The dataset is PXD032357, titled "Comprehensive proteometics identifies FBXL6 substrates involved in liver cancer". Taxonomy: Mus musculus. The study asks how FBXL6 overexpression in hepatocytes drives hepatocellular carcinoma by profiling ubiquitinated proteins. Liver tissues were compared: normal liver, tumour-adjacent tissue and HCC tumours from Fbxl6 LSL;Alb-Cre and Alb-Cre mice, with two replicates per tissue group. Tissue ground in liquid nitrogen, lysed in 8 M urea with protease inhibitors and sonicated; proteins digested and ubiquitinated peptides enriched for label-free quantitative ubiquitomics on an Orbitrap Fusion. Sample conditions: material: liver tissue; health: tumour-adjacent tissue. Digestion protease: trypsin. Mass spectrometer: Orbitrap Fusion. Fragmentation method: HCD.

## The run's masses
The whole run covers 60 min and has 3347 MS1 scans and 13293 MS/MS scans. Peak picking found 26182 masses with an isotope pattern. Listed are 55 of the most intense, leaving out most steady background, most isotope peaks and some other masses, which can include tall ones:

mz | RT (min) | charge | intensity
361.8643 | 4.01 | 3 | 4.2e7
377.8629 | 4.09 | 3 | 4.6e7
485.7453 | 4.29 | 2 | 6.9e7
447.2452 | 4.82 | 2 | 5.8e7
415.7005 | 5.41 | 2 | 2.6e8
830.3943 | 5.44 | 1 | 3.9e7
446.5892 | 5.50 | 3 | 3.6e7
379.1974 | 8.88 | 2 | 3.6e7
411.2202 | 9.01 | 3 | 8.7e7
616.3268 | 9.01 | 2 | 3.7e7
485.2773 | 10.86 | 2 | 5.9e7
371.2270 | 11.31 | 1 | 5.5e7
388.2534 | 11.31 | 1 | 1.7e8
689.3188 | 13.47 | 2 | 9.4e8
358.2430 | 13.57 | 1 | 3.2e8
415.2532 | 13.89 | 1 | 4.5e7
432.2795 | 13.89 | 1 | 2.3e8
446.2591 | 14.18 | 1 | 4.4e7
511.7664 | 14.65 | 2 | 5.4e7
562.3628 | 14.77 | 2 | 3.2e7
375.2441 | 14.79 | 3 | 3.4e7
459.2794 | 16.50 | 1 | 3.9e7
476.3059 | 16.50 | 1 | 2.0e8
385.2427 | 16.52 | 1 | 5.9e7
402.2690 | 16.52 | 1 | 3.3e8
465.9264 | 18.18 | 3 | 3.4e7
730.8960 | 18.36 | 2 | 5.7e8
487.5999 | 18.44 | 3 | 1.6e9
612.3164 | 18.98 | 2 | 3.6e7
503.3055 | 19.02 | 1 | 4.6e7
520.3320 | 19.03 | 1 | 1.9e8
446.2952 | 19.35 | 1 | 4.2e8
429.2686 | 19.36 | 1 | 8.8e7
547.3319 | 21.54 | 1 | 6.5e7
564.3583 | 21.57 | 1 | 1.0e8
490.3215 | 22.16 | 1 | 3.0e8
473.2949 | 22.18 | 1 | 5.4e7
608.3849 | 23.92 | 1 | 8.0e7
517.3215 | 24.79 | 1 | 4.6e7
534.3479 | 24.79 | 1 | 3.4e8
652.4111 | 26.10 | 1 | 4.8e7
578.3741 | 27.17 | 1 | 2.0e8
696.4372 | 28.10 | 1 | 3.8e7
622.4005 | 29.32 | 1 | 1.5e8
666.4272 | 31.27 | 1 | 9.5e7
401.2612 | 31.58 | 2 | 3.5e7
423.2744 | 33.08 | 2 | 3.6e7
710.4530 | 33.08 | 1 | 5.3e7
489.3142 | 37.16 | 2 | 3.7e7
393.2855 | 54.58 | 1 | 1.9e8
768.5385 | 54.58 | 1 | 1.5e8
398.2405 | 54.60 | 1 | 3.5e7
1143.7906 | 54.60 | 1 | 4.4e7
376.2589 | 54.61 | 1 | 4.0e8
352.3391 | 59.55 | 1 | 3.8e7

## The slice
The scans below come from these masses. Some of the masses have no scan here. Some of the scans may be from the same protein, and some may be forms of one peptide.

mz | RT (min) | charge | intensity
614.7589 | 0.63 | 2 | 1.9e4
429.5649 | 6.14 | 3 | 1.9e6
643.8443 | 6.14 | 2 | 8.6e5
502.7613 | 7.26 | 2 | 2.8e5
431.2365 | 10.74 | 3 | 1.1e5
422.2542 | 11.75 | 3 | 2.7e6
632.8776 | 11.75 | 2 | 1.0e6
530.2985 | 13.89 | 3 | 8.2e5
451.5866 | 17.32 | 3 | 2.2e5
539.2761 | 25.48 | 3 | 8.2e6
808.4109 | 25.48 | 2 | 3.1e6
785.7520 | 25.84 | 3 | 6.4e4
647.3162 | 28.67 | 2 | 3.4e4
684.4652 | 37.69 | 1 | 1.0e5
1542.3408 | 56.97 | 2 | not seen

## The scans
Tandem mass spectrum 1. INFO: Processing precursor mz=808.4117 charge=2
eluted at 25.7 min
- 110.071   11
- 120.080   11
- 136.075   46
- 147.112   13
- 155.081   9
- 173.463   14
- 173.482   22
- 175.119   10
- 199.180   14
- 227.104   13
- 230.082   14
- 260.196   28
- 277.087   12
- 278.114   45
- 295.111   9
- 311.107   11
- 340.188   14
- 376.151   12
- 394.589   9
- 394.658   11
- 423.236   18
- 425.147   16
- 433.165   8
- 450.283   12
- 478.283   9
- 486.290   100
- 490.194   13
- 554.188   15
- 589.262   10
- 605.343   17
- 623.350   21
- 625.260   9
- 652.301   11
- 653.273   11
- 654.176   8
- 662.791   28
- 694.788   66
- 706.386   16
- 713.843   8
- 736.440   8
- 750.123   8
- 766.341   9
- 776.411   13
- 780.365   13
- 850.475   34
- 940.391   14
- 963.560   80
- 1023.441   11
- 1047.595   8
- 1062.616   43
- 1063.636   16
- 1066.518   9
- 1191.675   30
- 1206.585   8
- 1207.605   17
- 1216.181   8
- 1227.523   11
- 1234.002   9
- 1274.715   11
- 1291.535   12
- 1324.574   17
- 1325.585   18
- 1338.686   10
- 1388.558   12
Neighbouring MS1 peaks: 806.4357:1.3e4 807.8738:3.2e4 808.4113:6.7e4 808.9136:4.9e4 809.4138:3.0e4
Putative peptide: GGYM(+15.99)EVINLHPEIK - firm, 99%
From: Alanine aminotransferase 2 (Gpt2, Q8BGT5)
Identified fragments: 486.290: y4 | 963.560: y8 | 136.075: immonium Y | 278.114: b3 | 1062.616: y9 | 850.475: y7 | 1191.675: y10 | 260.196: y2 | 623.350: y5 | 605.343: y5-18 | 425.147: b4 | 554.188: b5 | 340.188: int(PEI) | 490.194: b5-64 | 227.104: int(PE) | 147.112: y1 | 776.411: precursor-64^2+ | 376.151: int(M(+15.99)EV) | 277.087: int(M(+15.99)E) | 311.107: int(YM(+15.99)) | 110.071: immonium H | 1338.686: y11 | 589.262: b6-64 | 766.341: b7 | 736.440: y6
Likely co-fragmented peptide: IIPGFM(+15.99)C(+57.02)QGGDFTR/2 at m/z 807.87, with 175.119: y1 | 423.236: y3 | 652.301: y6 | 780.365: y7 | 940.391: y8

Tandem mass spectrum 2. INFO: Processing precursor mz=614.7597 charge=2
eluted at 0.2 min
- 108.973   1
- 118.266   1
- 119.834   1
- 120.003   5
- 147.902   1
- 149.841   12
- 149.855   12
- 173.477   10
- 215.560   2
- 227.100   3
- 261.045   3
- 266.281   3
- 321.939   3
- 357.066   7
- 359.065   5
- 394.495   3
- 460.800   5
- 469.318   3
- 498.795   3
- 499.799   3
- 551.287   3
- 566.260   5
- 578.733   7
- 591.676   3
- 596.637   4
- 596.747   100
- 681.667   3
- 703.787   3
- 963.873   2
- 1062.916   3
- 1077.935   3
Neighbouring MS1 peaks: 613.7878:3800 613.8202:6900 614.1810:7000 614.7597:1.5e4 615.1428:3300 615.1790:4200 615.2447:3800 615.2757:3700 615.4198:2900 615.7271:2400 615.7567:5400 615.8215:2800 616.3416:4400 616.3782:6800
Putative peptide: no peptide assigned

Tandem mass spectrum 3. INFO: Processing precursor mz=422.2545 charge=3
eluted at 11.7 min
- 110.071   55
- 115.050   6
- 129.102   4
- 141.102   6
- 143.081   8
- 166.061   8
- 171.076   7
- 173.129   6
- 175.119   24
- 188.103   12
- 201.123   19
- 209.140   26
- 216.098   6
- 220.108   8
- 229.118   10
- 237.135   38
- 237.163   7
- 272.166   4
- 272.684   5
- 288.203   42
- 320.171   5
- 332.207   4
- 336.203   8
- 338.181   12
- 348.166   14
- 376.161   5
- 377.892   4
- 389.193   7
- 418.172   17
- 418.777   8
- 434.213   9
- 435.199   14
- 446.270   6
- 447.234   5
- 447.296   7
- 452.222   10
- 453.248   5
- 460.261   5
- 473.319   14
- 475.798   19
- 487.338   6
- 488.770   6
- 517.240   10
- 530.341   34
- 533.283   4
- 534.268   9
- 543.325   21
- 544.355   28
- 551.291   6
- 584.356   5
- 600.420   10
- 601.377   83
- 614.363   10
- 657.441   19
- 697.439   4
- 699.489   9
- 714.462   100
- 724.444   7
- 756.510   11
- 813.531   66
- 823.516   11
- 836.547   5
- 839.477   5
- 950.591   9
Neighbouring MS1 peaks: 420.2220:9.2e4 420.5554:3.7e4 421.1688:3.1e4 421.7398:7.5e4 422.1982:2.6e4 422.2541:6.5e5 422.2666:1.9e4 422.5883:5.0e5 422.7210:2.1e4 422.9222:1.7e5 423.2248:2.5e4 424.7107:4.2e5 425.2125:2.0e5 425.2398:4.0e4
Putative peptide: NTVHVLAK(+114.04)LR - firm, 99%
From: Uricase (Uox, P25688)
Identified fragments: 714.462: y5 | 601.377: y4 | 813.531: y6 | 110.071: immonium H | 288.203: y2 | 237.135: int(VH) | 530.341: y3 | 209.140: int(VH-28) | 175.119: y1 | 201.123: int(TV) | 475.798: y7^2+ | 435.199: b4-17 | 338.181: int(TVH) | 188.103: a2 | 452.222: b4 | 434.213: b4-18 | 950.591: y7 | 534.268: b5-17 | 336.203: int(VHV) | 173.129: int(TV-28) | 551.291: b5 | 216.098: b2 | 320.171: int(TVH-18) | 584.356: y4-17 | 697.439: y5-17 | 533.283: b5-18

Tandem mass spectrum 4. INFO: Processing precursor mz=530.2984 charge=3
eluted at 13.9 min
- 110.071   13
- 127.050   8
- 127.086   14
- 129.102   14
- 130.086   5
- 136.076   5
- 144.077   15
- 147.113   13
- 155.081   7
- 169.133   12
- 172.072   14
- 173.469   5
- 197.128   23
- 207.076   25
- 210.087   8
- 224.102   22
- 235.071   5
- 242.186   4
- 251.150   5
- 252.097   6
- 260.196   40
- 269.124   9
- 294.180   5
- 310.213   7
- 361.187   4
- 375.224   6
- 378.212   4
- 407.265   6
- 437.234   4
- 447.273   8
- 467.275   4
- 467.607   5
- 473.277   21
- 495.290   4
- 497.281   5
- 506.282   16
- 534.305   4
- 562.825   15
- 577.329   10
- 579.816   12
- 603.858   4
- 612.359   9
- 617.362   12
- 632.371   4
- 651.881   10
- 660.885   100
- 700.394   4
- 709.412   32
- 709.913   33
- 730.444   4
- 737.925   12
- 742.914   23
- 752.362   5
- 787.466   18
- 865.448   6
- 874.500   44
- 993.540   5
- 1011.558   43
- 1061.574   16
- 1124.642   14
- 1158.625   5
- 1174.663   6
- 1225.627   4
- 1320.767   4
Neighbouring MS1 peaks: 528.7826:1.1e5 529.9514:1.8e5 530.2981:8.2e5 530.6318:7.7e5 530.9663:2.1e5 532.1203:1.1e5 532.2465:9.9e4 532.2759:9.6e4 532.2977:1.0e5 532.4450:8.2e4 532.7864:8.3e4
Putative peptide: NGPPVIHSGIK(+114.04)DLK - firm, 99%
From: Uricase (Uox, P25688)
Identified fragments: 660.885: y11^2+ | 874.500: y7 | 1011.558: y8 | 260.196: y2 | 709.913: y12^2+ M+1 | 709.412: y12^2+ | 197.128: int(PV) | 473.277: y12^3+ | 787.466: y6 | 506.282: y8^2+ | 144.077: a2 | 562.825: y9^2+ | 1124.642: y9 | 129.102: y1-18 | 127.086: int(GP-28) | 172.072: b2 | 147.113: y1 | 110.071: immonium H | 737.925: y13^2+ | 169.133: int(PV-28) | 617.362: y4 | 651.881: y11-18^2+ | 269.124: b3 | 612.359: y10^2+ | 447.273: int(PVIH) | 155.081: int(GP) | 310.213: int(PVI) | 375.224: y3 | 252.097: b3-17 | 407.265: int(PPVI) | 993.540: y8-18 | 130.086: y1-17 | 294.180: int(PPV) | 251.150: int(IH) | 497.281: y8-18^2+ | 730.444: y5 | 1320.767: y11 | 534.305: int(PVIHS) | 242.186: y2-18

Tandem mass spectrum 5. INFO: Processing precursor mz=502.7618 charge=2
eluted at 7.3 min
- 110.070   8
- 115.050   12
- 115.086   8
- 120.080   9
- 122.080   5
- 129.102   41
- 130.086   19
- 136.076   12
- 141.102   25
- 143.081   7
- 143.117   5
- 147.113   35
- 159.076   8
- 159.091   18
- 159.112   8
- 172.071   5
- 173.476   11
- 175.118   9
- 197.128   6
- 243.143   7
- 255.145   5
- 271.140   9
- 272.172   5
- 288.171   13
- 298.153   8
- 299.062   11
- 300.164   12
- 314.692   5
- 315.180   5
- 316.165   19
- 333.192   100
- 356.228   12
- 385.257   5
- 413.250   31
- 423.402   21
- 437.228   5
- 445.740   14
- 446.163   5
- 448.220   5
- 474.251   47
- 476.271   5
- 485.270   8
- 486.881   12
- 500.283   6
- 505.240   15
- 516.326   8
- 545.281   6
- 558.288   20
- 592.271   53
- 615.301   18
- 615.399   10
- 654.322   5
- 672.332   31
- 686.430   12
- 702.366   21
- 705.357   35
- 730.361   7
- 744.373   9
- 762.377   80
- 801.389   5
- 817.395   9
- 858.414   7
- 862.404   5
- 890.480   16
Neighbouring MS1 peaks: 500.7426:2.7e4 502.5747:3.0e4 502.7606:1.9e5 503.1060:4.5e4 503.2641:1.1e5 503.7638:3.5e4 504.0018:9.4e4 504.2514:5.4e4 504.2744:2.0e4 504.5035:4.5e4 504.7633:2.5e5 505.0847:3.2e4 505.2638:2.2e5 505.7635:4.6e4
Putative peptide: K(+114.04)GISGDWK - firm, 99%
From: Sulfotransferase 1 family member D1 (Sult1d1, Q3UZZ6) (or a close relative)
Identified fragments: 333.192: y2 | 762.377: y7 | 592.271: y5 | 129.102: y1-18 | 147.113: y1 | 705.357: y6 | 672.332: b6 | 413.250: b3 | 316.165: y2-17 | 130.086: y1-17 | 159.091: immonium W | 505.240: y4 | 300.164: b2 | 744.373: y7-18 | 858.414: b7 | 500.283: b4 | 315.180: y2-18 | 272.172: a2 | 448.220: y3 | 385.257: a3 | 446.163: int(SGDW) | 654.322: b6-18

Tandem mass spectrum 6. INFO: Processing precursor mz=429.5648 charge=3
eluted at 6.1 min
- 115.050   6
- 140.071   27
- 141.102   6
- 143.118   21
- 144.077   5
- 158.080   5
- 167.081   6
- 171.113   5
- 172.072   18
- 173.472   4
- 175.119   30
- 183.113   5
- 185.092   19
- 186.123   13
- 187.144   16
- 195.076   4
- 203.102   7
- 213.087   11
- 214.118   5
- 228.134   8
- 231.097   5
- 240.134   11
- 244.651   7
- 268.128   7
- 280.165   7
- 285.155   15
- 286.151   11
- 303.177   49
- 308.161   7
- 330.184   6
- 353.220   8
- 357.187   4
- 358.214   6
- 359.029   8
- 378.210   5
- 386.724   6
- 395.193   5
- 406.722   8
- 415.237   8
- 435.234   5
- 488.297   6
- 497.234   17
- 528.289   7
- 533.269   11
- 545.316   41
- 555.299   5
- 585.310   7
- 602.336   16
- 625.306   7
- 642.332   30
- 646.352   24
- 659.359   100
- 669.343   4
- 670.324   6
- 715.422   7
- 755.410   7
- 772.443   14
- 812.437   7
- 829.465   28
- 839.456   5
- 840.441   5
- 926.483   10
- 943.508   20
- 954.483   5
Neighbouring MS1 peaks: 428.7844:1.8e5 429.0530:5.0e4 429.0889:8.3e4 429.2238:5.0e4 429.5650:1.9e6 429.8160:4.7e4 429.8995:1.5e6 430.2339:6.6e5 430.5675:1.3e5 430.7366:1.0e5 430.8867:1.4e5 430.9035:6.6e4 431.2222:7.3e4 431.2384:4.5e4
Putative peptide: ETINGLNK(+114.04)QR - firm, 99%
From: Peptide-N(4)-(N-acetyl-beta-glucosaminyl)asparagine amidase (Ngly1, Q9JI78)
Identified fragments: 659.359: y4 | 303.177: y2 | 545.316: y3 | 642.332: y4-17 | 175.119: y1 | 829.465: y6 | 143.118: int(GL-28) | 943.508: y7 | 172.072: int(NG) | 497.234: b5-18 | 285.155: int(ING) | 772.443: y5 | 213.087: b2-18 | 286.151: y2-17 | 926.483: y7-17 | 228.134: int(IN) | 406.722: y6-17^2+ | 415.237: y6^2+ | 812.437: y6-17 | 528.289: y3-17 | 203.102: a2 | 755.410: y5-17 | 330.184: y4^2+ | 386.724: y5^2+ | 144.077: int(NG-28) | 171.113: int(GL) | 231.097: b2 | 378.210: y5-17^2+ | 357.187: int(NK(+114.04))

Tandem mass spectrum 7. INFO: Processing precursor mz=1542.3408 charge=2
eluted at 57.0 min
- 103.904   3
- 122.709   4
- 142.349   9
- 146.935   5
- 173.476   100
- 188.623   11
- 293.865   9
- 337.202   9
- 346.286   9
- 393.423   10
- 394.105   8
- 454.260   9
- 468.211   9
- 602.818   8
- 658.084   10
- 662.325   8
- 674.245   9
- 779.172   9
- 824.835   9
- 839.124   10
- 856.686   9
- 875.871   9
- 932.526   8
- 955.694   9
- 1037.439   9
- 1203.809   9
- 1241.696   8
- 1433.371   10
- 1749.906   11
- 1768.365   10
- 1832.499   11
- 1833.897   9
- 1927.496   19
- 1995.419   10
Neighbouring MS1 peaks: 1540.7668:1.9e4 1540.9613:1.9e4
Putative peptide: none found

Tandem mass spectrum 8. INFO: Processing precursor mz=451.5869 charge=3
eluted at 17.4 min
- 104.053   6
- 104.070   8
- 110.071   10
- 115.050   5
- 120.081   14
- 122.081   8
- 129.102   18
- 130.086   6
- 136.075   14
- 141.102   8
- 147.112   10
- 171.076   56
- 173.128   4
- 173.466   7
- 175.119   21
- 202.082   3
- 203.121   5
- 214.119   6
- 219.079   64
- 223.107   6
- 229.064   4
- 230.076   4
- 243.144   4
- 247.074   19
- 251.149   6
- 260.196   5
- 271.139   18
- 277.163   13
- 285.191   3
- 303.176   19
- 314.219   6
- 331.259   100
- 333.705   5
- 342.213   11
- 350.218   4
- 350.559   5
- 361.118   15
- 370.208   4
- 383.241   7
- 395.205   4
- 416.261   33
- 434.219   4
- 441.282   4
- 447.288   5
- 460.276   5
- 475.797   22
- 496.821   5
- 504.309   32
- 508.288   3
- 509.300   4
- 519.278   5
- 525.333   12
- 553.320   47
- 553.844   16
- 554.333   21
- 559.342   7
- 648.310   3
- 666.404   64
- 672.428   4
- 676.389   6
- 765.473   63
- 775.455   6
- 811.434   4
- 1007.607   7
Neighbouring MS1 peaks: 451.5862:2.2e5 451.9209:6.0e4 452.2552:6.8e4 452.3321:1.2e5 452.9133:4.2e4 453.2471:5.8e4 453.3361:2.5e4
Putative peptide: DMVK(+114.04)VLHIQR - firm, 99%
From: Uricase (Uox, P25688)
Identified fragments: 219.079: a2 | 666.404: y5 | 765.473: y6 | 553.320: y4 | 416.261: y3 | 504.309: y7^2+ | 175.119: y1 | 247.074: b2 | 303.176: y2 | 553.844: y8^2+ | 277.163: y4^2+ | 342.213: int(VK(+114.04)) | 110.071: immonium H | 1007.607: y7 | 383.241: y6^2+ | 251.149: int(LH) | 314.219: int(VK(+114.04)-28) | 104.053: immonium M | 333.705: y5^2+ | 441.282: int(VK(+114.04)V) | 229.064: b2-18 | 350.218: int(VLH)

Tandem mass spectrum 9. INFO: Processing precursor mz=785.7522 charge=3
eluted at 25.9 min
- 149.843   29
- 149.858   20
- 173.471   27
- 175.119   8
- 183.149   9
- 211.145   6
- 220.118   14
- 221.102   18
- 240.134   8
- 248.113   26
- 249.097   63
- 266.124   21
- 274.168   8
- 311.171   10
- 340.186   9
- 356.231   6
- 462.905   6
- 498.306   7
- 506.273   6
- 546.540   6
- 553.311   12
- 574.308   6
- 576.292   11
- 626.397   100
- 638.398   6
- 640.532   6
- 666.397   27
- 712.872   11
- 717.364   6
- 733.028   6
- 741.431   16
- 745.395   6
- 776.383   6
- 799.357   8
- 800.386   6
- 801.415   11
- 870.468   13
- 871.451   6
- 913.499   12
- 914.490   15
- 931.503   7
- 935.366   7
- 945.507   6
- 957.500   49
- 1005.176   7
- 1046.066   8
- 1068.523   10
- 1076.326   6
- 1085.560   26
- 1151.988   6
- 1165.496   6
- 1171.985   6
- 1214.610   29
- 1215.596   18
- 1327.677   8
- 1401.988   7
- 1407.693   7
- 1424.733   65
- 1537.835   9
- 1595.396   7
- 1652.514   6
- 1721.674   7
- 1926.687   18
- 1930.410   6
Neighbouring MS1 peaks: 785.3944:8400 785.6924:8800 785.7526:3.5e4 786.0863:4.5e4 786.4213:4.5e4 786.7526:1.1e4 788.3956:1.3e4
Putative peptide: QHPAAAK(+114.04)LPLEQSEDPAGLIR - firm, 99%
From: Peptide-N(4)-(N-acetyl-beta-glucosaminyl)asparagine amidase (Ngly1, Q9JI78)
Identified fragments: 626.397: y6 | 1424.733: y13 | 249.097: b2-17 | 957.500: y9 | 1214.610: y11 | 666.397: int(PAAAK(+114.04)L) | 1085.560: y10 | 248.113: b2-18 | 266.124: b2 | 741.431: y7 | 914.490: b8-17 | 870.468: y8 | 553.311: int(PAAAK(+114.04)) | 913.499: b8-18 | 801.415: b7-17 | 576.292: b6 | 712.872: y13^2+ | 1068.523: y10-17 | 311.171: int(PAAA) | 183.149: int(LP-28) | 340.186: int(PLE) | 1537.835: y14 | 1327.677: y12 | 240.134: int(PAA) | 175.119: y1 | 498.306: int(AAK(+114.04)L) | 1407.693: y13-17 | 931.503: b8 | 506.273: b9-17^2+ | 356.231: int(K(+114.04)L) | 211.145: int(LP)

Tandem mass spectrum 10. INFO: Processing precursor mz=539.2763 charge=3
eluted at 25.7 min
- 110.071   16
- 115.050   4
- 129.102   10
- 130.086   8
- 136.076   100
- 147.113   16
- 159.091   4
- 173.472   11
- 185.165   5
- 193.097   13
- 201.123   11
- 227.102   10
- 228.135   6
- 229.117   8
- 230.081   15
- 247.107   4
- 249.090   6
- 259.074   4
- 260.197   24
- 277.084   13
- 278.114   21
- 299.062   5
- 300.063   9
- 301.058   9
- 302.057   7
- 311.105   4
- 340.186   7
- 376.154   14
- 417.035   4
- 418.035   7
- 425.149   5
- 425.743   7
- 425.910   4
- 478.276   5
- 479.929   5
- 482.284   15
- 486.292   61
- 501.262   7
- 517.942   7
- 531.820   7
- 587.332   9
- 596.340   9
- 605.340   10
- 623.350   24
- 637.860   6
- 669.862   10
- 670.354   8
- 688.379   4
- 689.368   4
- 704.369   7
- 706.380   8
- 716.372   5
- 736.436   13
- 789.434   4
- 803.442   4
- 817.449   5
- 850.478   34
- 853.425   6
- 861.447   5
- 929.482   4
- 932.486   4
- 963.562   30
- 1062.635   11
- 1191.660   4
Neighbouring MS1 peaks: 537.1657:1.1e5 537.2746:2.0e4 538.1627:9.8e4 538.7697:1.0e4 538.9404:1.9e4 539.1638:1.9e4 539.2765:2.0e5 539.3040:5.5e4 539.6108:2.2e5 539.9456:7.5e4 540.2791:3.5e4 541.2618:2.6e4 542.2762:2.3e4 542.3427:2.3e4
Same neutral mass as scan 1, at another charge and at about the same time. The peaks in common include scan 1's y1, y2, y4, y5, y6, y7, y8 and y9.
Putative peptide: GGYM(+15.99)EVINLHPEIK - firm, 99%
From: Alanine aminotransferase 2 (Gpt2, Q8BGT5)
Identified fragments: 136.076: immonium Y | 486.292: y4 | 850.478: y7 | 963.562: y8 | 260.197: y2 | 623.350: y5 | 278.114: b3 | 110.071: immonium H | 147.113: y1 | 482.284: y8^2+ | 376.154: int(M(+15.99)EV) | 277.084: int(M(+15.99)E) | 736.436: y6 | 201.123: int(EV-28) | 1062.635: y9 | 605.340: y5-18 | 227.102: int(PE) | 129.102: y1-18 | 669.862: y11^2+ | 587.332: y10-18^2+ | 596.340: y10^2+ | 130.086: y1-17 | 229.117: int(EV) | 501.262: y12^3+ | 517.942: precursor-64^3+ | 531.820: y9^2+ | 425.743: y7^2+ | 340.186: int(PEI) | 228.135: int(IN) | 637.860: y11-64^2+ | 249.090: int(M(+15.99)E-28) | 478.276: int(INLH) | 425.149: b4 | 311.105: int(YM(+15.99)) | 259.074: int(M(+15.99)E-18) | 115.050: b2

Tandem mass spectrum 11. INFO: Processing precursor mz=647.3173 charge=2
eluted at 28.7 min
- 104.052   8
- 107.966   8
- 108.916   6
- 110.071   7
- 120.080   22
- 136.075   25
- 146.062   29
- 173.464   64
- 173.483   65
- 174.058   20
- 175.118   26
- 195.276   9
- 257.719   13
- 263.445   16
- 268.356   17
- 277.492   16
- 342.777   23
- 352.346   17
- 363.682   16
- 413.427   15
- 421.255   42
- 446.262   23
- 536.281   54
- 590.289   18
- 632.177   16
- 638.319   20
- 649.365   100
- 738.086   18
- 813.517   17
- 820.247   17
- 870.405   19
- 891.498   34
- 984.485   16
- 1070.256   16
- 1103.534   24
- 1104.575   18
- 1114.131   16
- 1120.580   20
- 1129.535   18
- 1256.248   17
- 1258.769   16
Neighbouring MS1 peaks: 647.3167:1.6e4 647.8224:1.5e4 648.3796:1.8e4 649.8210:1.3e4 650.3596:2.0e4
Putative peptide: (+42.01)-MDNK(+114.04)LDVFR - firm, 99%
From: Sulfotransferase 1 family member D1 (Sult1d1, Q3UZZ6)
Identified fragments: 649.365: y5 | 536.281: y4 | 421.255: y3 | 891.498: y6 | 146.062: a1 | 175.118: y1 | 1103.534: y8-17 | 120.080: immonium F | 1120.580: y8 | 174.058: b1 | 104.052: immonium M

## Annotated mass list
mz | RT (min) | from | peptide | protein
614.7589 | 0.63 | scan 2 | unknown | -
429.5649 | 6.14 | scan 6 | ETINGLNK(+114.04)QR | Ngly1
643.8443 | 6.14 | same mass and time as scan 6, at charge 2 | ETINGLNK(+114.04)QR | Ngly1
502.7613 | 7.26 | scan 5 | K(+114.04)GISGDWK | Sult1d1 (or a close relative)
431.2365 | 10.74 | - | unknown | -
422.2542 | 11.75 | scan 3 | NTVHVLAK(+114.04)LR | Uox
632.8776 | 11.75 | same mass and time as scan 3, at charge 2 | NTVHVLAK(+114.04)LR | Uox
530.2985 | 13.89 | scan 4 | NGPPVIHSGIK(+114.04)DLK | Uox
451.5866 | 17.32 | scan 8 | DMVK(+114.04)VLHIQR | Uox
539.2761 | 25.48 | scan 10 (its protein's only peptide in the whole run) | GGYM(+15.99)EVINLHPEIK | Gpt2 (rests on one peptide)
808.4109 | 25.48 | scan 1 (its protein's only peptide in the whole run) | GGYM(+15.99)EVINLHPEIK | Gpt2 (rests on one peptide)
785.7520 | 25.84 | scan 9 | QHPAAAK(+114.04)LPLEQSEDPAGLIR | Ngly1
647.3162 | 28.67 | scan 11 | (+42.01)-MDNK(+114.04)LDVFR | Sult1d1
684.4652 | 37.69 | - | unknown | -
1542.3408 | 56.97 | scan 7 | unknown | -

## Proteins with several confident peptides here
- Scans 3, 4 and 8: 3 peptides of Uricase (Uox, P25688). These scans cover residues 24-33, 73-82 and 148-161 of its 303 residues.
- Scans 5 and 11: 2 peptides of Sulfotransferase 1 family member D1 (Sult1d1, Q3UZZ6). These scans cover residues 1-9 and 258-265 of its 295 residues. 1 of the peptides could also come from a close relative.
- Scans 6 and 9: 2 peptides of Peptide-N(4)-(N-acetyl-beta-glucosaminyl)asparagine amidase (Ngly1, Q9JI78). These scans cover residues 124-144 and 409-418 of its 651 residues.